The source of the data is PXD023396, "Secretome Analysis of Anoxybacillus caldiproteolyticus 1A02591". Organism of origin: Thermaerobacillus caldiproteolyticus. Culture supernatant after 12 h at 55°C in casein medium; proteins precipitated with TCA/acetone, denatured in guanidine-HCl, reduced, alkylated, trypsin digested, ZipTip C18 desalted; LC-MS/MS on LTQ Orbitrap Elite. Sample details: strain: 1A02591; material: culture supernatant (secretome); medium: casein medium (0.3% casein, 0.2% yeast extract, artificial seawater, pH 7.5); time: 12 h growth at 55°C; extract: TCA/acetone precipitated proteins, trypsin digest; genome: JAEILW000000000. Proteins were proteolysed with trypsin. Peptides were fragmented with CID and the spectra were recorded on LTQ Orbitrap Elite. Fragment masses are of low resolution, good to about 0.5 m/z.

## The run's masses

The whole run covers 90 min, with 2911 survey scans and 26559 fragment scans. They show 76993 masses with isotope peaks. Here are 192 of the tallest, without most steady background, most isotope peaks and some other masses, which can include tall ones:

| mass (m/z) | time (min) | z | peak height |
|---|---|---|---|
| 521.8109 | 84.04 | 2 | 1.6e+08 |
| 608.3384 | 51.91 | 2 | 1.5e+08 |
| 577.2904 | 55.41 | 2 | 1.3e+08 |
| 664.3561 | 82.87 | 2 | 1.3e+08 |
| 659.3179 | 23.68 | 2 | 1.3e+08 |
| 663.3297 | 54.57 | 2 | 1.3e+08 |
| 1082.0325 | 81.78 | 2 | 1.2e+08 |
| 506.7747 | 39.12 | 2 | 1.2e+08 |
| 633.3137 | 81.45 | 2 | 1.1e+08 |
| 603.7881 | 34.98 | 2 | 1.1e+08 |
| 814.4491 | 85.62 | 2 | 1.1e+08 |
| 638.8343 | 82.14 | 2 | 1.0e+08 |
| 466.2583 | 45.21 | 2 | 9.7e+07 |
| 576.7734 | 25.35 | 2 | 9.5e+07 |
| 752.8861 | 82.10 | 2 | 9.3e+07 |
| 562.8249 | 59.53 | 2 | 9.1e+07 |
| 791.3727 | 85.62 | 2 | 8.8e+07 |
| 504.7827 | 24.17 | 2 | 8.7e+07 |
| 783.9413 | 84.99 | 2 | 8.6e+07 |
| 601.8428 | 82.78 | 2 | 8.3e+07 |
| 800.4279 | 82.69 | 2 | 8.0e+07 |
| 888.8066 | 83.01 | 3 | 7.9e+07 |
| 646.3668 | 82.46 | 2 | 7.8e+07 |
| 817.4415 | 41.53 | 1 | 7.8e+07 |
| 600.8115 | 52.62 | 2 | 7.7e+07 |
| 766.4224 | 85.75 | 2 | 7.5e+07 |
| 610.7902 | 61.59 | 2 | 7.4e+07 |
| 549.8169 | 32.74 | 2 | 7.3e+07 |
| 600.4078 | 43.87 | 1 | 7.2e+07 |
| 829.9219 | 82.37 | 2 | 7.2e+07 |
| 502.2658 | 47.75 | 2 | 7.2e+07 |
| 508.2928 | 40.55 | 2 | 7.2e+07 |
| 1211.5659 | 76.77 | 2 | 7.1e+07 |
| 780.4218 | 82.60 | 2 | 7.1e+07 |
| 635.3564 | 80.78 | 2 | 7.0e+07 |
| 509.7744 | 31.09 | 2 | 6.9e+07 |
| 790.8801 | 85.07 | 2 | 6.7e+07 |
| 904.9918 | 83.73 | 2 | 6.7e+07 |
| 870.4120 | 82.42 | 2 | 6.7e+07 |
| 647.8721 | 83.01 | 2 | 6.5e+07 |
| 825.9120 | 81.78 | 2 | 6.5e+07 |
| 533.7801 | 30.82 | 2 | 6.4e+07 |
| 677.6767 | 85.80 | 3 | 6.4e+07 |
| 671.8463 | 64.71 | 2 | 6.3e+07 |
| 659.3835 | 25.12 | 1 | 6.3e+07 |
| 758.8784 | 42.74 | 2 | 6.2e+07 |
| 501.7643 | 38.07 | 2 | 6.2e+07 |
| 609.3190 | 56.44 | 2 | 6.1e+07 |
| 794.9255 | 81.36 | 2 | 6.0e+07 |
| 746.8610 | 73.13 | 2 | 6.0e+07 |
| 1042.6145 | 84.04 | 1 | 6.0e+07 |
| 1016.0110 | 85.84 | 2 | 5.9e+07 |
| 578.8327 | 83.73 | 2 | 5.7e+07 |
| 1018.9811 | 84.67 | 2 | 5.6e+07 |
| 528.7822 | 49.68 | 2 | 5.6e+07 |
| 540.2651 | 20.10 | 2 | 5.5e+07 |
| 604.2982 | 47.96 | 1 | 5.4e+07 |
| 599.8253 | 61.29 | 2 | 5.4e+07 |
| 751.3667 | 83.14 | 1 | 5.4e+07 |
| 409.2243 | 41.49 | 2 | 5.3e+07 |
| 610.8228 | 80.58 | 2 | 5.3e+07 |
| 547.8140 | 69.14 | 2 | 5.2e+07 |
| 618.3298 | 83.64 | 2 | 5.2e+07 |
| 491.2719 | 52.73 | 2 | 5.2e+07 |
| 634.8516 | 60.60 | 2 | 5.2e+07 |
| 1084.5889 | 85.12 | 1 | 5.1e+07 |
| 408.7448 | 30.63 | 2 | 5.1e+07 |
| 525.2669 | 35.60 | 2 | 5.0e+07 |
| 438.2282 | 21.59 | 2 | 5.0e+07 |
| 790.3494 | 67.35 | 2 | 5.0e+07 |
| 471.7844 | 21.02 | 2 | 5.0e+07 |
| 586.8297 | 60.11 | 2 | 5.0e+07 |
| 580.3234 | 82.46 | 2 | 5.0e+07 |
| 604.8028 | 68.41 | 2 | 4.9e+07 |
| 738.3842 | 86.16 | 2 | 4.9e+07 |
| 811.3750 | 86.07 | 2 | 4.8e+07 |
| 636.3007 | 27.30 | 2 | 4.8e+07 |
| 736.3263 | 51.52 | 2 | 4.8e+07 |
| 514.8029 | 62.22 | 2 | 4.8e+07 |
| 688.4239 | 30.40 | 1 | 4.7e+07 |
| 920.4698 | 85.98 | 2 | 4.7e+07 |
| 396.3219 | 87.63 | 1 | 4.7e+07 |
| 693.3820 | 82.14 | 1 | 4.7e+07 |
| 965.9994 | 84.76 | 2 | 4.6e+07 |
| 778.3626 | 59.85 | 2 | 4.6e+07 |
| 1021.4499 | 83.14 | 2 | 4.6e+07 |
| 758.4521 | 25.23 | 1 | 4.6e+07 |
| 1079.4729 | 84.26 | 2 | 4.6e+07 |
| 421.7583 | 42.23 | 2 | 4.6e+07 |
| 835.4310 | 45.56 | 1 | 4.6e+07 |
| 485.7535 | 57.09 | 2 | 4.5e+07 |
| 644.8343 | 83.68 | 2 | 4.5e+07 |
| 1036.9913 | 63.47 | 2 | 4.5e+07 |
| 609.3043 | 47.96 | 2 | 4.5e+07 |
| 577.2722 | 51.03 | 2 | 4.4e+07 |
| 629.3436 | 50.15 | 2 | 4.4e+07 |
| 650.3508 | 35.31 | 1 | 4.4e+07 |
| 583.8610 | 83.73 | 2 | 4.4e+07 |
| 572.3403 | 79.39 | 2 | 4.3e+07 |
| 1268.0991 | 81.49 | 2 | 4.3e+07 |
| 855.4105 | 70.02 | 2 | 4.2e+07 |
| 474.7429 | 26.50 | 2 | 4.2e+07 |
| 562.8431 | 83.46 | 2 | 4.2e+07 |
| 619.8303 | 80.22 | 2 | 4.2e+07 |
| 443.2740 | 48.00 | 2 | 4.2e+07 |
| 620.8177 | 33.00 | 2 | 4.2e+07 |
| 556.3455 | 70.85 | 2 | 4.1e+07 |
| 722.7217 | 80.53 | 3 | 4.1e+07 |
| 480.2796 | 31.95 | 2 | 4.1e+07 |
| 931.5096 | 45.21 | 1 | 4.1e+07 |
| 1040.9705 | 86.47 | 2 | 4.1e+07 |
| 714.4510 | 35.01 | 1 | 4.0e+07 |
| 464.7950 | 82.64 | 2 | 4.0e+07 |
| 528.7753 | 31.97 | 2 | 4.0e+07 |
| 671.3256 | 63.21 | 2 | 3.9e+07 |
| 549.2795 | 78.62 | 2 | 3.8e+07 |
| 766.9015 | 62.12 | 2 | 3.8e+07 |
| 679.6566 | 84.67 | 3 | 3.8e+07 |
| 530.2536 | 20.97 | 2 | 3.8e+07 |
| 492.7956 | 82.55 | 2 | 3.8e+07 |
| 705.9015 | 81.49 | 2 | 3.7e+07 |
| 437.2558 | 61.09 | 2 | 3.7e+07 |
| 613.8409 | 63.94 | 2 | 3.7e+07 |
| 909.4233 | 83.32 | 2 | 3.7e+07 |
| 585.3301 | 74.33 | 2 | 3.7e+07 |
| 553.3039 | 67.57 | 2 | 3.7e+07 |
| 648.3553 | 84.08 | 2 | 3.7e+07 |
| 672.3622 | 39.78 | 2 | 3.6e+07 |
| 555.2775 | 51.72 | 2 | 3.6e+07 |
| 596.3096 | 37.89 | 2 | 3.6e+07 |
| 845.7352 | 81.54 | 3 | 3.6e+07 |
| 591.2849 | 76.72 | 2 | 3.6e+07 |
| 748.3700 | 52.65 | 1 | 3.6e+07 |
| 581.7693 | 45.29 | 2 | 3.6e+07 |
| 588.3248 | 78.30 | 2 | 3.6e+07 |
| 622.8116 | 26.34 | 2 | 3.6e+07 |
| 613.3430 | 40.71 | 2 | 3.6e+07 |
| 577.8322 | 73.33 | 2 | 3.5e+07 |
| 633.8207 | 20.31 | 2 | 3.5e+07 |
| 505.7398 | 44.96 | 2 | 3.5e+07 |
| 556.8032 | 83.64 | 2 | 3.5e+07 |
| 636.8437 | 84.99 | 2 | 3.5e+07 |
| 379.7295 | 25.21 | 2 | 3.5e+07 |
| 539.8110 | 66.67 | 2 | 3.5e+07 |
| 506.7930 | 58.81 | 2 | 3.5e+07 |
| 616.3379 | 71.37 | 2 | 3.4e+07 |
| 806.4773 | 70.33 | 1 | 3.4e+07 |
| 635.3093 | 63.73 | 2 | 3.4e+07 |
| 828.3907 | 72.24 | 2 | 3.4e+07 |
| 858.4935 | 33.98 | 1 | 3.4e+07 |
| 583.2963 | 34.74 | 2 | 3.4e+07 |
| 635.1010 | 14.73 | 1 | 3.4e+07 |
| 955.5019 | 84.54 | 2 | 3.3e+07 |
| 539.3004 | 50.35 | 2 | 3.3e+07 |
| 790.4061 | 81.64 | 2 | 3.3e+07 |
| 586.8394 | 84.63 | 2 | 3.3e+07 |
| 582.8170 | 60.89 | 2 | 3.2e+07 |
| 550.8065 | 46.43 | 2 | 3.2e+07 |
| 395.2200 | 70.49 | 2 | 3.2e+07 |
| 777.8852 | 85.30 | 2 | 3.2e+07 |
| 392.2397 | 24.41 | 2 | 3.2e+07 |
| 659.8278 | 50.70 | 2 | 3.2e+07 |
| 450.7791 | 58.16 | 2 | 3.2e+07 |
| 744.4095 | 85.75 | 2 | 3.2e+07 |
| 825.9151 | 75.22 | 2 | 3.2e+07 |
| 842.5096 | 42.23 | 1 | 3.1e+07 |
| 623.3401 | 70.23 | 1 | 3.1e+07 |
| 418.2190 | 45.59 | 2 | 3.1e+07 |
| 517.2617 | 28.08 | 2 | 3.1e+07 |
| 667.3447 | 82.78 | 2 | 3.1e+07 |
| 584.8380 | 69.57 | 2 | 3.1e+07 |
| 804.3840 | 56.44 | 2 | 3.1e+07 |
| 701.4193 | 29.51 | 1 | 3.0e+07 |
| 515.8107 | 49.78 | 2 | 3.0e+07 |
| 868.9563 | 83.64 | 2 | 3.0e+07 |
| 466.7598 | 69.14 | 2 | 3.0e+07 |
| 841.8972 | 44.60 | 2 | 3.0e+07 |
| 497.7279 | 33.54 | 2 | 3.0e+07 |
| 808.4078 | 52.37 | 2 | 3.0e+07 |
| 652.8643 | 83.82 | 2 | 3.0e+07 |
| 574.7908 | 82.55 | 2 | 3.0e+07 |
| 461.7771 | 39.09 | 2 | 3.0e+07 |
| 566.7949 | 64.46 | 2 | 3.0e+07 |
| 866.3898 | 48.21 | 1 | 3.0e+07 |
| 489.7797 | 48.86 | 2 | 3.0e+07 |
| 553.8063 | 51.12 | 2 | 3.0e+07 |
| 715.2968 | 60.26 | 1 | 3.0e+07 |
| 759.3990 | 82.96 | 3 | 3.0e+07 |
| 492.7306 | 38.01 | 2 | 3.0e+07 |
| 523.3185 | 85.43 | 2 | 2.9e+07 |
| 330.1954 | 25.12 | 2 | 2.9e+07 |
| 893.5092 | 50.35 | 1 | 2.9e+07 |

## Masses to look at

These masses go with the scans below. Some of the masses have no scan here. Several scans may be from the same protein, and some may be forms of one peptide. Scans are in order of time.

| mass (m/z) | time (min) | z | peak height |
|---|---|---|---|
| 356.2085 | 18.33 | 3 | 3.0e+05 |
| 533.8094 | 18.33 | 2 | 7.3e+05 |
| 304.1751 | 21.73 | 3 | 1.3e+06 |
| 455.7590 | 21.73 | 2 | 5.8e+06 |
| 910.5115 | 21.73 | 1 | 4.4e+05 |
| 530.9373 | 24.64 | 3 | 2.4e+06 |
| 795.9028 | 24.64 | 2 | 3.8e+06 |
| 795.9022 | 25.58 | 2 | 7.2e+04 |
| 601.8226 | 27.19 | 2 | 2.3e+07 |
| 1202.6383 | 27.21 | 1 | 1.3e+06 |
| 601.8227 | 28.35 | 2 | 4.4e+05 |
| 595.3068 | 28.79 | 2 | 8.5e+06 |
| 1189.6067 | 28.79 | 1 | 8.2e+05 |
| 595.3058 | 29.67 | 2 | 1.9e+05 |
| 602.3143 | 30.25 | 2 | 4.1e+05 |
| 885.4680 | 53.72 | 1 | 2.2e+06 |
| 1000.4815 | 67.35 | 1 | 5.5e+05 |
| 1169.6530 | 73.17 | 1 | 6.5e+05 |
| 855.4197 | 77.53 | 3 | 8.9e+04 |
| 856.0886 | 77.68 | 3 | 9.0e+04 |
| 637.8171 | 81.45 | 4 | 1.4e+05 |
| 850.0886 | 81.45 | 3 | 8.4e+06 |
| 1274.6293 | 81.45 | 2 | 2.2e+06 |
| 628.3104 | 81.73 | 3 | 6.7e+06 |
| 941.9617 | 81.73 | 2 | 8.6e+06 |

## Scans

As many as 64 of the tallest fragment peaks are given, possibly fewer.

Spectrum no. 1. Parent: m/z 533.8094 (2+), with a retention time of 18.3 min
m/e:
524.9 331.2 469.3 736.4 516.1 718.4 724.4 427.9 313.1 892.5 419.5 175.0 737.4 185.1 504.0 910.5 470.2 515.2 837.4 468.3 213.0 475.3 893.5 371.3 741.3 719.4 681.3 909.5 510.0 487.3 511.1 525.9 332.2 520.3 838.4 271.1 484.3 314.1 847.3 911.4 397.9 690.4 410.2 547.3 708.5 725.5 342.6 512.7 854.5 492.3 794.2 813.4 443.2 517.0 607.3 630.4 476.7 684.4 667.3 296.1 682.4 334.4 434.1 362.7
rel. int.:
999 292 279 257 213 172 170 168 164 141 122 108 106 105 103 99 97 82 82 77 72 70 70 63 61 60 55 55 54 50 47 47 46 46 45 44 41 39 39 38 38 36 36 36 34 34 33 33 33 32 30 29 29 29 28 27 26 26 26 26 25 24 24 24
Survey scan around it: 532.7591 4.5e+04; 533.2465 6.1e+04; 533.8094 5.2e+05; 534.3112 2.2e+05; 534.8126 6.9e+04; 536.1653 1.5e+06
First choice: VIIGHSERR - very strong
Labelled peaks: 175.0 (y1) | 185.1 (a2) | 213.0 (b2) | 313.1 (y2-H2O) | 331.2 (y2) | 342.6 (y5++) | 427.9 (y7++) | 443.2 (y3-NH3) | 492.3 (a5) | 520.3 (b5) | 524.9 (precursor-H2O++) | 547.3 (y4) | 607.3 (b6) | 667.3 (y5-NH3) | 684.4 (y5) | 718.4 (b7-H2O) | 719.4 (b7-H2O 13C) | 724.4 (y6-NH3) | 725.5 (y6-NH3 13C) | 736.4 (b7) | 737.4 (b7 13C) | 741.3 (y6) | 837.4 (y7-NH3) | 838.4 (y7-NH3 13C) | 892.5 (b8) | 893.5 (b8 13C)

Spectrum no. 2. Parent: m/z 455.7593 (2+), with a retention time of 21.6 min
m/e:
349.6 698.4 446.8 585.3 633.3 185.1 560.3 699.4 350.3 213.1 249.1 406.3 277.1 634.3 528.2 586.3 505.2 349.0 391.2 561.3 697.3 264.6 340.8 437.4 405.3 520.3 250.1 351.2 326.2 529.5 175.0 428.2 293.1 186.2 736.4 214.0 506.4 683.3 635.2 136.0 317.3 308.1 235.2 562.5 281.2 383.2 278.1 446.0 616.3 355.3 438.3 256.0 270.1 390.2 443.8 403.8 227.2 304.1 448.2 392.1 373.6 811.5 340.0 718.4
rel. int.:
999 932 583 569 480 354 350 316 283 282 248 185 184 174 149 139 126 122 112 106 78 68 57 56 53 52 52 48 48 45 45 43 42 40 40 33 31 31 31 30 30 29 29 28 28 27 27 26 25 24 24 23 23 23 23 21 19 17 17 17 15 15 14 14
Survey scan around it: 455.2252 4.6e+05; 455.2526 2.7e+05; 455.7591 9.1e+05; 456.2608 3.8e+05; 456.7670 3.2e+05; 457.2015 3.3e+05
Against scan 1, this peptide measures about 156.10 Da lighter. The peaks in common include that scan's b2, b5, b7 and y1. Shifted by that mass, divided by the ion's charge: scan 1's y4 to 391.2 (y3 here), y5 to 528.2 (y4 here), y5++ to 264.6 (y4++ here), y6 to 585.3 (y5 here), y7++ to 349.6 (y6++ here).
First choice: VIIGHSER - very strong
Labelled peaks: 175.0 (y1) | 185.1 (a2) | 213.1 (b2) | 264.6 (y4++) | 293.1 (y5++) | 304.1 (y2) | 326.2 (b3) | 349.6 (y6++) | 355.3 (a4) | 383.2 (b4) | 391.2 (y3) | 392.1 (y3 13C) | 406.3 (y7++) | 446.8 (precursor-H2O++) | 520.3 (b5) | 528.2 (y4) | 585.3 (y5) | 586.3 (y5 13C) | 698.4 (y6) | 699.4 (y6 13C) | 718.4 (b7-H2O) | 736.4 (b7)

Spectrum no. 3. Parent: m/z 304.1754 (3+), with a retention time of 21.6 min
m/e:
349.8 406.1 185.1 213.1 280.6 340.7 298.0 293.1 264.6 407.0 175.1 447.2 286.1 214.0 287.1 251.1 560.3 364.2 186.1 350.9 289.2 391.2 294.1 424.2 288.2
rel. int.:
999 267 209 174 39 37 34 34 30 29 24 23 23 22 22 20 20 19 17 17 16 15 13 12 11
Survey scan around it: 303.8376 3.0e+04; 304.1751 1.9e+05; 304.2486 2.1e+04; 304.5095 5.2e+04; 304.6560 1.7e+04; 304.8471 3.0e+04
The same neutral mass as scan 2, in a different charge state and at about the same time. Shared peaks include that scan's b2, y1, y4++, y5++, y6++ and y7++.
First choice: VIIGHSER - very strong
Labelled peaks: 175.1 (y1) | 185.1 (a2) | 213.1 (b2) | 264.6 (y4++) | 286.1 (y2-H2O) | 293.1 (y5++) | 340.7 (y6-H2O++) | 349.8 (y6++) | 406.1 (y7++)

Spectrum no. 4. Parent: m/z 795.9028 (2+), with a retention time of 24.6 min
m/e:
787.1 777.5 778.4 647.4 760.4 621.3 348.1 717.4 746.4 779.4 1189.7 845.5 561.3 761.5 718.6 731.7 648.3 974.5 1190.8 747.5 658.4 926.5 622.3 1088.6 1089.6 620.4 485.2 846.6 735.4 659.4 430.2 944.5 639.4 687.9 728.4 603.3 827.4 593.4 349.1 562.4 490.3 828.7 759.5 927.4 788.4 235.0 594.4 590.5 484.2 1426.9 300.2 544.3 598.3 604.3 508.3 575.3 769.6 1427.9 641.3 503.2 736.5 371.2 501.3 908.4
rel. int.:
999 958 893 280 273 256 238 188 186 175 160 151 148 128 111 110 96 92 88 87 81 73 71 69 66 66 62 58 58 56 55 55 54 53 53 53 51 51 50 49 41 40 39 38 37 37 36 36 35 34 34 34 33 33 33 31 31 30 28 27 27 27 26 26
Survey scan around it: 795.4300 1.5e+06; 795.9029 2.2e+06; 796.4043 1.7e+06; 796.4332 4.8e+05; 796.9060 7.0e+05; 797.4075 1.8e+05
First choice: ESGKTNEVVGSQVEK - very strong
Labelled peaks: 590.5 (y5) | 647.4 (y6) | 648.3 (y6 13C) | 658.4 (b13++) | 687.9 (y13++) | 731.7 (y14++) | 746.4 (y7) | 747.5 (y7 13C) | 787.1 (precursor-H2O++) | 845.5 (y8) | 846.6 (y8 13C) | 926.5 (b9-H2O) | 944.5 (b9) | 974.5 (y9) | 1189.7 (y11) | 1190.8 (y11 13C)

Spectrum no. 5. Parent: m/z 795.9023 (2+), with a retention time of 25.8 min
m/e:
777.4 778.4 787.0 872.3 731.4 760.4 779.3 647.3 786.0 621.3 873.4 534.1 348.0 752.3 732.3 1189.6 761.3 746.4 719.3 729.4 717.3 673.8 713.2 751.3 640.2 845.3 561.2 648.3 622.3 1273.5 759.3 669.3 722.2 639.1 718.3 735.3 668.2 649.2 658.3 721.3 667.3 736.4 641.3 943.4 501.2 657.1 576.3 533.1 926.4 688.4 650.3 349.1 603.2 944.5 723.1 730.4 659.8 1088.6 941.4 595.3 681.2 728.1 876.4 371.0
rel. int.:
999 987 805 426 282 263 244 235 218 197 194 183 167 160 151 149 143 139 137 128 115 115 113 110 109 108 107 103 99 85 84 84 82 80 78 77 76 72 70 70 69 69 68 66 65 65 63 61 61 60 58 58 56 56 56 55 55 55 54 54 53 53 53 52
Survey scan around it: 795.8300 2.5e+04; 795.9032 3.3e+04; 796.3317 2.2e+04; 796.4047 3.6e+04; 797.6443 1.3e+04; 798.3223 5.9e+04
The same precursor as scan 4. The peaks in common include that scan's y6, y11 and y14++.
First choice: ESGKTNEVVGSQVEK - very strong
Labelled peaks: 595.3 (y11++) | 647.3 (y6) | 648.3 (y6 13C) | 729.4 (y7-NH3 or b7-NH3) | 731.4 (y14++) | 746.4 (y7 or b7) | 787.0 (precursor-H2O++) | 845.3 (y8 or b8) | 926.4 (b9-H2O) | 1189.6 (y11)

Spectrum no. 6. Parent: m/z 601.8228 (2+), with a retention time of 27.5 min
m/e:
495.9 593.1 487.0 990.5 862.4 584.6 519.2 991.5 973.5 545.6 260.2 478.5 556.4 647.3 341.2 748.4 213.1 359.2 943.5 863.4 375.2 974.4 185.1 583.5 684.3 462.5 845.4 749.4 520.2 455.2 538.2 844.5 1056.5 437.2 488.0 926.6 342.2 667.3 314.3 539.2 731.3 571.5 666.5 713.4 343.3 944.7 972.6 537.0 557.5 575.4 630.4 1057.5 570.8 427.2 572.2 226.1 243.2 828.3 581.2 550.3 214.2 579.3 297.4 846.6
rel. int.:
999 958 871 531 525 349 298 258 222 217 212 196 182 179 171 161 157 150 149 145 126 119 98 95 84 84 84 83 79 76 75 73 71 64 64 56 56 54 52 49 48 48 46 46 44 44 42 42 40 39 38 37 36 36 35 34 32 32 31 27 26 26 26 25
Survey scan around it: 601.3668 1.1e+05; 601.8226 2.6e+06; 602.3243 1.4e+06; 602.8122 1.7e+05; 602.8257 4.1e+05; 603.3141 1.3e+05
First choice: LVQNTQGSDLK - very strong
Labelled peaks: 185.1 (a2) | 213.1 (b2) | 243.2 (y2-NH3) | 260.2 (y2) | 341.2 (b3) | 375.2 (y3) | 427.2 (a4) | 437.2 (b4-H2O) | 455.2 (b4) | 495.9 (y9++) | 519.2 (y5) | 520.2 (y5 13C) | 538.2 (b5-H2O) | 556.4 (b5) | 557.5 (b5 13C) | 593.1 (precursor-H2O++) | 647.3 (y6) | 667.3 (b6-NH3) | 684.3 (b6) | 713.4 (a7) | 731.3 (y7-NH3) | 748.4 (y7) | 749.4 (y7 13C) | 828.3 (b8) | 844.5 (y8-H2O) | 845.4 (y8-NH3) | 862.4 (y8) | 863.4 (y8 13C) | 943.5 (b9) | 944.7 (b9 13C) | 973.5 (y9-NH3) | 974.4 (y9-NH3 13C) | 990.5 (y9) | 991.5 (y9 13C) | 1056.5 (b10) | 1057.5 (b10 13C)

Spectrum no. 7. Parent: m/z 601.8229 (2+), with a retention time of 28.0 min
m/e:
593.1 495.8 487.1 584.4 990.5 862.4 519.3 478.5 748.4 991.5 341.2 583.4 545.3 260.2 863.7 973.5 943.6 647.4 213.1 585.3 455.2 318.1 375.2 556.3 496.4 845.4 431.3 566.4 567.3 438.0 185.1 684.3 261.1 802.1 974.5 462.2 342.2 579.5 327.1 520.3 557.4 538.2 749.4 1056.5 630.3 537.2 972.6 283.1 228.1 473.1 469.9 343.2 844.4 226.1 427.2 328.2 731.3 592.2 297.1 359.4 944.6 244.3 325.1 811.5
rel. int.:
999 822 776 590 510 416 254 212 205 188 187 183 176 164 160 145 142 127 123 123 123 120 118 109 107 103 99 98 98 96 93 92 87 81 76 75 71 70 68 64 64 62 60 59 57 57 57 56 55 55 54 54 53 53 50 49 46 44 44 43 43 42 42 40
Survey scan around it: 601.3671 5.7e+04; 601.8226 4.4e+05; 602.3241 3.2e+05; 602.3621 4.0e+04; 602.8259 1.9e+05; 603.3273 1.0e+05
Same precursor as scan 6. Recurring here: scan 6's y2, y3, y5, y6, y7, y8, y9 and y9++.
First choice: LVQNTQGSDLK - very strong
Labelled peaks: 185.1 (a2) | 213.1 (b2) | 260.2 (y2) | 341.2 (b3) | 375.2 (y3) | 427.2 (a4) | 455.2 (b4) | 462.2 (y4) | 495.8 (y9++) | 519.3 (y5) | 520.3 (y5 13C) | 538.2 (b5-H2O) | 545.3 (y10++) | 556.3 (b5) | 593.1 (precursor-H2O++) | 630.3 (y6-NH3) | 647.4 (y6) | 684.3 (b6) | 748.4 (y7) | 749.4 (y7 13C) | 811.5 (b8-NH3) | 844.4 (y8-H2O) | 845.4 (y8-NH3) | 862.4 (y8) | 943.6 (b9) | 944.6 (b9 13C) | 972.6 (y9-H2O) | 973.5 (y9-NH3) | 974.5 (y9-NH3 13C) | 990.5 (y9) | 991.5 (y9 13C) | 1056.5 (b10)

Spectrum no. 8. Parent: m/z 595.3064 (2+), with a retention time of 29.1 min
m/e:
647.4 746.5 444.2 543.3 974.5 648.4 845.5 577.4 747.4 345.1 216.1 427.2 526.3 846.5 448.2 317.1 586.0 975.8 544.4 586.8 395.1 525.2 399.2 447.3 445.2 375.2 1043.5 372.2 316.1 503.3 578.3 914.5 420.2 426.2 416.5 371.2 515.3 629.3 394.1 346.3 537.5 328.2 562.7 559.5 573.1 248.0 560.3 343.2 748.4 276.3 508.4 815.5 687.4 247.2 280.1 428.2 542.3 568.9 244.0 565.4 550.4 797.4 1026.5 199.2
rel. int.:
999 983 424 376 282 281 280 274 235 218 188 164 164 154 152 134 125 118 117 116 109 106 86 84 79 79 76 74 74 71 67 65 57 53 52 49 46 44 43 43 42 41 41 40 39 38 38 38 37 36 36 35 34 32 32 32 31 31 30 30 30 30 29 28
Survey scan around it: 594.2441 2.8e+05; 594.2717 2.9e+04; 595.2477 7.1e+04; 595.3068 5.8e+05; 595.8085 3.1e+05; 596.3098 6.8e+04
Compared with scan 4, the neutral mass is about 401.19 Da lighter. Recurring here: that scan's y6, y7, y8 and y9. Shifted by that mass: that scan's b9 to 543.3 (b5 here).
First choice: TNEVVGSQVEK - very strong
Labelled peaks: 199.2 (b2-NH3) | 216.1 (b2) | 276.3 (y2) | 317.1 (a3) | 328.2 (b3-NH3) | 345.1 (b3) | 375.2 (y3) | 426.2 (b4-H2O) | 427.2 (b4-NH3) | 428.2 (b4-NH3 13C) | 444.2 (b4) | 445.2 (b4 13C) | 503.3 (y4) | 515.3 (a5) | 525.2 (b5-H2O) | 526.3 (b5-NH3) | 543.3 (b5) | 544.4 (b5 13C) | 629.3 (y6-H2O) | 647.4 (y6) | 648.4 (y6 13C) | 687.4 (b7) | 746.5 (y7) | 747.4 (y7 13C) | 797.4 (b8-H2O) | 815.5 (b8) | 845.5 (y8) | 846.5 (y8 13C) | 914.5 (b9) | 974.5 (y9) | 1026.5 (b10-NH3) | 1043.5 (b10)

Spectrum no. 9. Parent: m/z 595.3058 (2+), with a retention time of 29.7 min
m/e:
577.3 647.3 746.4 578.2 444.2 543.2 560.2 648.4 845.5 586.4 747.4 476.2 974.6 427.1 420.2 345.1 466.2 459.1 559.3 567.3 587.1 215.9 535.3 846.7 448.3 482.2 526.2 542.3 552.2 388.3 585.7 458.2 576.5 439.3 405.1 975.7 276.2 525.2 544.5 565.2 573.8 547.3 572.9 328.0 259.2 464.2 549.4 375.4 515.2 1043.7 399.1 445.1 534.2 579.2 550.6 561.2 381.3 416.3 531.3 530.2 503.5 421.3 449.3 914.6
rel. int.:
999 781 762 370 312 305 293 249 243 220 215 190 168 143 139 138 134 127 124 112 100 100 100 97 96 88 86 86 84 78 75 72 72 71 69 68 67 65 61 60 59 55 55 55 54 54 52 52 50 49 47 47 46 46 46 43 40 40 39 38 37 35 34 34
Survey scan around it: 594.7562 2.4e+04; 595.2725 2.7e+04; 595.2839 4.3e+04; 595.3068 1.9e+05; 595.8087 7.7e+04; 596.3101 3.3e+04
The same precursor as scan 8. Recurring here: scan 8's b3, b4, b5, y2, y6, y7, y8 and y9.
First choice: TNEVVGSQVEK - very strong
Labelled peaks: 215.9 (b2) | 259.2 (y2-NH3) | 276.2 (y2) | 328.0 (b3-NH3) | 345.1 (b3) | 416.3 (a4) | 427.1 (b4-NH3) | 444.2 (b4) | 445.1 (b4 13C) | 525.2 (b5-H2O) | 526.2 (b5-NH3) | 543.2 (b5) | 586.4 (precursor-H2O++) | 647.3 (y6) | 648.4 (y6 13C) | 746.4 (y7) | 747.4 (y7 13C) | 845.5 (y8) | 846.7 (y8 13C) | 974.6 (y9) | 975.7 (y9 13C)

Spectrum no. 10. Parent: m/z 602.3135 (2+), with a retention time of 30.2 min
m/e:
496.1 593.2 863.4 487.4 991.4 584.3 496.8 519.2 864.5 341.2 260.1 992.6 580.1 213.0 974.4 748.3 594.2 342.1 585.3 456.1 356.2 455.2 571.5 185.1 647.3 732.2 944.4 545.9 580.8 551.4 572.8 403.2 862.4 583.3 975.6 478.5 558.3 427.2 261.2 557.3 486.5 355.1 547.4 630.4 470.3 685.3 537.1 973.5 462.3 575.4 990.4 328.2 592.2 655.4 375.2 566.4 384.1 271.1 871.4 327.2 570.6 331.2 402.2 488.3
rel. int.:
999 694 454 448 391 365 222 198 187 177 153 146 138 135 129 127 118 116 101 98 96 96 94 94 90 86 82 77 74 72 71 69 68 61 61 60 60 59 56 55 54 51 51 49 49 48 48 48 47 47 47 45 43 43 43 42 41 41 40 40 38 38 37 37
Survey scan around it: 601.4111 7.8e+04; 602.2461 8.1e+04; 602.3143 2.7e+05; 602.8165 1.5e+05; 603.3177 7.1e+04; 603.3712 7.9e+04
Relative to scan 7, this peptide measures about 0.98 Da heavier. Recurring here: scan 7's b3, y2, y3, y4, y5, y6, y7 and y9++.
First choice: LVQN[Deamidated]TQGSDLK - very strong
Labelled peaks: 185.1 (a2) | 213.0 (b2) | 260.1 (y2) | 341.2 (b3) | 375.2 (y3) | 456.1 (b4) | 462.3 (y4) | 496.1 (y9++) | 519.2 (y5) | 545.9 (y10++) | 557.3 (b5) | 593.2 (precursor-H2O++) | 647.3 (y6) | 685.3 (b6) | 748.3 (y7) | 863.4 (y8) | 864.5 (y8 13C) | 944.4 (b9) | 973.5 (y9-H2O) | 974.4 (y9-NH3) | 975.6 (y9-NH3 13C) | 991.4 (y9) | 992.6 (y9 13C)

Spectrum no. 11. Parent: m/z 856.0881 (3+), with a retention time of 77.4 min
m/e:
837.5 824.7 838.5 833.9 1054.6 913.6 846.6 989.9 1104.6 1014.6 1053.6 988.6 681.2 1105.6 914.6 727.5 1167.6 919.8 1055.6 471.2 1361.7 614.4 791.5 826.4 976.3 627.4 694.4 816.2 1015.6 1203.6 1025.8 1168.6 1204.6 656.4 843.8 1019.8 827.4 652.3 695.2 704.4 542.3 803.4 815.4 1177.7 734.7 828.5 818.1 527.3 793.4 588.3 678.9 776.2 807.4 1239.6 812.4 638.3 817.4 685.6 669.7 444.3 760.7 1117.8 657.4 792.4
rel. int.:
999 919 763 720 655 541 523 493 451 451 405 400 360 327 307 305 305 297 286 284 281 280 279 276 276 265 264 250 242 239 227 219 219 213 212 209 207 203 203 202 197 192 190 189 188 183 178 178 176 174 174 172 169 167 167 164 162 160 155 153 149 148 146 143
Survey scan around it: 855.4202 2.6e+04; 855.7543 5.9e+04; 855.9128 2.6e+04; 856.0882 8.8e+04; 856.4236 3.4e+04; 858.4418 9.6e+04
First choice: IGAQNM[Oxidation]HFQESGAYTGEISPVALK as its M+2 isotope - strong
Labelled peaks: 527.3 (y5) | 614.4 (y6) | 694.4 (b13++ or y19+++) | 727.5 (y7) | 776.2 (b14++) | 826.4 (b15++) | 913.6 (y9) | 914.6 (y9 13C) | 919.8 (b17++) | 976.3 (b18++) | 1014.6 (y10) | 1015.6 (y10 13C) | 1019.8 (b19++) | 1117.8 (b21++) | 1177.7 (y11)

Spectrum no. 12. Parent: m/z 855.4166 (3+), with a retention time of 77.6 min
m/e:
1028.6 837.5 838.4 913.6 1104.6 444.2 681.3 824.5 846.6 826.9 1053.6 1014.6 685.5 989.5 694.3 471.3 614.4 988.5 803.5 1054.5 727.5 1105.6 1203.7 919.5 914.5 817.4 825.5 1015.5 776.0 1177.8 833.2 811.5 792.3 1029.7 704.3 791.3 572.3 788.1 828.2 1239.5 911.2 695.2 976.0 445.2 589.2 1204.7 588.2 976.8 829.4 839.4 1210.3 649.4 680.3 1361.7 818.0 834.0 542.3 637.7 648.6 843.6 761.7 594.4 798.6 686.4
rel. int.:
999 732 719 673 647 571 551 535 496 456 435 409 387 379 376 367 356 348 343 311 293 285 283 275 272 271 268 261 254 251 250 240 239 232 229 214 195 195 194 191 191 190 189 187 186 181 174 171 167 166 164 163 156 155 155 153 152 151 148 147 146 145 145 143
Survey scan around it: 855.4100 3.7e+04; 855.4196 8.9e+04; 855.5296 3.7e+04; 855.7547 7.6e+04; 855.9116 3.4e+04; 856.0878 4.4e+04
First choice: IGAQNM[Oxidation]HFQESGAYTGEISPVALK - strong
Labelled peaks: 614.4 (y6) | 685.5 (b13-H2O++) | 694.3 (b13++) | 727.5 (y7) | 761.7 (y15++) | 776.0 (b14++) | 913.6 (y9) | 914.5 (y9 13C) | 919.5 (b17++) | 976.0 (b18++) | 1014.6 (y10) | 1015.5 (y10 13C) | 1177.8 (y11)

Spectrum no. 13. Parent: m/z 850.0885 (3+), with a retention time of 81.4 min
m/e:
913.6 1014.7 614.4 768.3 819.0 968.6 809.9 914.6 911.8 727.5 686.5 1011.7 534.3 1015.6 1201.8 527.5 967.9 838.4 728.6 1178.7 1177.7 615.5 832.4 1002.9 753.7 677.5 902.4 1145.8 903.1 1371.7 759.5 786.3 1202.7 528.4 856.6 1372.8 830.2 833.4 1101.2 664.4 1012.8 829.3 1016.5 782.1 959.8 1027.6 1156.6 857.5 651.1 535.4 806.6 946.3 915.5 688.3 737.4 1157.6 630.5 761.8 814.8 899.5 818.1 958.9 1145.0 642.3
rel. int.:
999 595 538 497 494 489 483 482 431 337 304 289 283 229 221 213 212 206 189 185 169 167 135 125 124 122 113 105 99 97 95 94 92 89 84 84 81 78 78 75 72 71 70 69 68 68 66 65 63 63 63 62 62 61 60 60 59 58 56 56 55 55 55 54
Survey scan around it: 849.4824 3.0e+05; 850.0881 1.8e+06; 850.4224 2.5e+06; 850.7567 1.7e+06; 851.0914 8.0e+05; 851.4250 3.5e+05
Compared with scan 12, the neutral mass is about 15.98 Da lighter. The peaks in common include that scan's y6, y7, y9, y10, y11 and y15++. Shifted by that mass, divided by the ion's charge: that scan's b13++ to 686.5, b14++ to 768.3, b17++ to 911.8.
First choice: IGAQNMHFQESGAYTGEISPVALK - very strong
Labelled peaks: 527.5 (y5) | 528.4 (y5 13C) | 614.4 (y6) | 615.5 (y6 13C) | 677.5 (b13-H2O++) | 686.5 (b13++) | 727.5 (y7) | 728.6 (y7 13C) | 761.8 (y15++) | 768.3 (b14++) | 856.6 (y8) | 899.5 (b8) | 902.4 (b17-H2O++) | 911.8 (b17++) | 913.6 (y9) | 914.6 (y9 13C) | 967.9 (b18++ or y18++) | 1011.7 (b19++) | 1014.7 (y10) | 1015.6 (y10 13C) | 1027.6 (b9) | 1156.6 (b10) | 1157.6 (b10 13C) | 1177.7 (y11) | 1201.8 (b23++) | 1371.7 (b13) | 1372.8 (b13 13C)

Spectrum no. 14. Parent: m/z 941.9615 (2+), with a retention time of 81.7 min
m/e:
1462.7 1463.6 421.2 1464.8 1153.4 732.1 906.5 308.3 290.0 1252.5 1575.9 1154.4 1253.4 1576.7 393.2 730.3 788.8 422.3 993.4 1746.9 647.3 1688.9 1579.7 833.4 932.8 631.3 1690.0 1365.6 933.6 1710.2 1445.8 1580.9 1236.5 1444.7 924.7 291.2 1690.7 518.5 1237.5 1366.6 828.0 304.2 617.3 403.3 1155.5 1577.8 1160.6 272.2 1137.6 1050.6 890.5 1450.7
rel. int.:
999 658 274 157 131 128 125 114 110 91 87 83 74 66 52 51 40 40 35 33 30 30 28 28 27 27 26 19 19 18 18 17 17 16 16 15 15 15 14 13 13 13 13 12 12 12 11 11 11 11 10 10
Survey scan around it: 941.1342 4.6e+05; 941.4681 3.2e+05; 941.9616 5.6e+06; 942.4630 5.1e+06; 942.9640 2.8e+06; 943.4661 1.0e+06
First choice: HGLIPIVC[Carbamidomethyl]C[Carbamidomethyl]GETLEER - very strong
Labelled peaks: 290.0 (b3-H2O) | 308.3 (b3) | 393.2 (a4) | 421.2 (b4) | 422.3 (b4 13C) | 631.3 (b6) | 647.3 (y5) | 730.3 (b7) | 732.1 (y12++) | 833.4 (y7) | 890.5 (b8) | 993.4 (y8) | 1153.4 (y9) | 1154.4 (y9 13C) | 1252.5 (y10) | 1253.4 (y10 13C) | 1444.7 (y12-H2O) | 1445.8 (y12-H2O 13C) | 1450.7 (b13) | 1462.7 (y12) | 1463.6 (y12 13C) | 1575.9 (y13) | 1576.7 (y13 13C) | 1579.7 (b14) | 1580.9 (b14 13C) | 1688.9 (y14) | 1690.0 (y14 13C)

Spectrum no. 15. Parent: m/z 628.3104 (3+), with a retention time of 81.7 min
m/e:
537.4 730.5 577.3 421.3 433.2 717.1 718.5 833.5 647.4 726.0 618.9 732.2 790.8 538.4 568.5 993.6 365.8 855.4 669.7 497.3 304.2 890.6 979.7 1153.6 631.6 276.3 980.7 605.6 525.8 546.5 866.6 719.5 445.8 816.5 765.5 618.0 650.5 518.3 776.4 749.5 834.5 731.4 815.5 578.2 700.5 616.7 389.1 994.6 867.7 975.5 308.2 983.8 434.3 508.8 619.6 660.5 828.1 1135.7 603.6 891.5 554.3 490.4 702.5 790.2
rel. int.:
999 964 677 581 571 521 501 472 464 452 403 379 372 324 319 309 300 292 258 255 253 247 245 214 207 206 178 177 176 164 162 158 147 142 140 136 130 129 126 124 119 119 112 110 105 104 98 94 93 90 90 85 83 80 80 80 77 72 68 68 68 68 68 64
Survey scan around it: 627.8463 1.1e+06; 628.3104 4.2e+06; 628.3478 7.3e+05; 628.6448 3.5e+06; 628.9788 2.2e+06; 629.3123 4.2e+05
Same neutral mass as scan 14, in a different charge state and at about the same time. The peaks in common include scan 14's b6, b7, b8, y5, y7, y8, y9 and y12++.
First choice: HGLIPIVC[Carbamidomethyl]C[Carbamidomethyl]GETLEER - very strong
Labelled peaks: 304.2 (y2) | 308.2 (b3) | 365.8 (b7++) | 421.3 (b4) | 433.2 (y3) | 434.3 (y3 13C) | 445.8 (b8++) | 490.4 (a5) | 497.3 (y8++) | 518.3 (b5) | 525.8 (b9++) | 546.5 (y4) | 554.3 (b10++) | 577.3 (y9++) | 618.0 (y10-H2O++) | 618.9 (b11++) | 631.6 (b6) | 647.4 (y5) | 660.5 (b12-H2O++) | 669.7 (b12++) | 702.5 (a7) | 717.1 (b13-H2O++) | 726.0 (b13++) | 730.5 (b7) | 731.4 (b7 13C) | 732.2 (y12++) | 776.4 (y6) | 790.8 (b14++) | 815.5 (y7-H2O) | 816.5 (y7-NH3) | 833.5 (y7) | 834.5 (y7 13C) | 855.4 (b15++) | 890.6 (b8) | 891.5 (b8 13C) | 975.5 (y8-H2O) | 993.6 (y8) | 994.6 (y8 13C) | 1135.7 (y9-H2O) | 1153.6 (y9)

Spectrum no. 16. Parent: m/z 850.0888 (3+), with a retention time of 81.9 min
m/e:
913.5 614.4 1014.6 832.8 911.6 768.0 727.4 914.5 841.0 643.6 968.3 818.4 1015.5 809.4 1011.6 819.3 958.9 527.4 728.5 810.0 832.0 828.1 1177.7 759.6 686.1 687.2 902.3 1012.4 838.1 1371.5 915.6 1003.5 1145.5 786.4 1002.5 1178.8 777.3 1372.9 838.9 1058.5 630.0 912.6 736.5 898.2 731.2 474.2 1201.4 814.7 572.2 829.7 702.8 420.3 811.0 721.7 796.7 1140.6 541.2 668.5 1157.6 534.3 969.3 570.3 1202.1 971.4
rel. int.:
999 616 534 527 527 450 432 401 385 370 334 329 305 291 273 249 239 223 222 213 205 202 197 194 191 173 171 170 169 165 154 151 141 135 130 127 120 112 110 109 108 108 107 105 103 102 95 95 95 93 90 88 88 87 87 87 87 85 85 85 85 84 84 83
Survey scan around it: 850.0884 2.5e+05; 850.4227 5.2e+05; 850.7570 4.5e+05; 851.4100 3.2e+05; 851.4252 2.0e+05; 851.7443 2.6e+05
Same precursor as scan 13. Recurring here: that scan's b19++, b23++, y5, y6, y7, y9, y10 and y11.
First choice: IGAQNMHFQESGAYTGEISPVALK - strong
Labelled peaks: 527.4 (y5) | 614.4 (y6) | 727.4 (y7) | 728.5 (y7 13C) | 768.0 (b14++) | 809.4 (b15-H2O++) | 818.4 (b15++) | 911.6 (b17++) | 913.5 (y9) | 914.5 (y9 13C) | 968.3 (b18++) | 1002.5 (b19-H2O++) | 1011.6 (b19++) | 1014.6 (y10) | 1015.5 (y10 13C) | 1177.7 (y11) | 1178.8 (y11 13C) | 1202.1 (b23++) | 1371.5 (b13)

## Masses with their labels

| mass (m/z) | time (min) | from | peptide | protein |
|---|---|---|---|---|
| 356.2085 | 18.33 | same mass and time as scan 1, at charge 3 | VIIGHSERR | tpiA |
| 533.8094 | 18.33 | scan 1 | VIIGHSERR | tpiA |
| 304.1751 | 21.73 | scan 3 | VIIGHSER | tpiA |
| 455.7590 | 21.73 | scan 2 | VIIGHSER | tpiA |
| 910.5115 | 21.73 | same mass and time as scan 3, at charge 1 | VIIGHSER | tpiA |
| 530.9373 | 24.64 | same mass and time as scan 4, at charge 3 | ESGKTNEVVGSQVEK | tpiA |
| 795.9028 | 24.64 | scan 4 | ESGKTNEVVGSQVEK | tpiA |
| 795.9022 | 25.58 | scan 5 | ESGKTNEVVGSQVEK | tpiA |
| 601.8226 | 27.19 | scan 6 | LVQNTQGSDLK | tpiA |
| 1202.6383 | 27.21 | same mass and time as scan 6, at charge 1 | LVQNTQGSDLK | tpiA |
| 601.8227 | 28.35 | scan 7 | LVQNTQGSDLK | tpiA |
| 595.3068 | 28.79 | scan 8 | TNEVVGSQVEK | tpiA |
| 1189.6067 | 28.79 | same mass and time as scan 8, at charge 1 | TNEVVGSQVEK | tpiA |
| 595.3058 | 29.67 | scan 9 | TNEVVGSQVEK | tpiA |
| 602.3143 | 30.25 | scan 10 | LVQN[Deamidated]TQGSDLK | tpiA |
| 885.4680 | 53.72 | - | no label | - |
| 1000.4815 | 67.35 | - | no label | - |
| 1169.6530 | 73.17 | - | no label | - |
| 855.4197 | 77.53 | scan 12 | IGAQNM[Oxidation]HFQESGAYTGEISPVALK | tpiA |
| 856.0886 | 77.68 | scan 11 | IGAQNM[Oxidation]HFQESGAYTGEISPVALK as its M+2 isotope | tpiA |
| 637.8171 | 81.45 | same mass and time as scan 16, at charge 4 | IGAQNMHFQESGAYTGEISPVALK | tpiA |
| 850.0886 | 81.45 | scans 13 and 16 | IGAQNMHFQESGAYTGEISPVALK | tpiA |
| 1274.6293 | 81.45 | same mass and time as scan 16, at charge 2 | IGAQNMHFQESGAYTGEISPVALK | tpiA |
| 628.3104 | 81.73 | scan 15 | HGLIPIVC[Carbamidomethyl]C[Carbamidomethyl]GETLEER | tpiA |
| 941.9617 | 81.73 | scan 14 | HGLIPIVC[Carbamidomethyl]C[Carbamidomethyl]GETLEER | tpiA |

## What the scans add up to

- Scans 1, 2, 3, 4, 5, 6, 7, 8, 9, 10, 11, 12, 13, 14, 15 and 16: 7 peptides of Triosephosphate isomerase (tpiA, A0A7W0BZK9, Thermaerobacillus caldiproteolyticus). These scans cover residues 50-84, 91-99 and 119-149 of its 253 residues.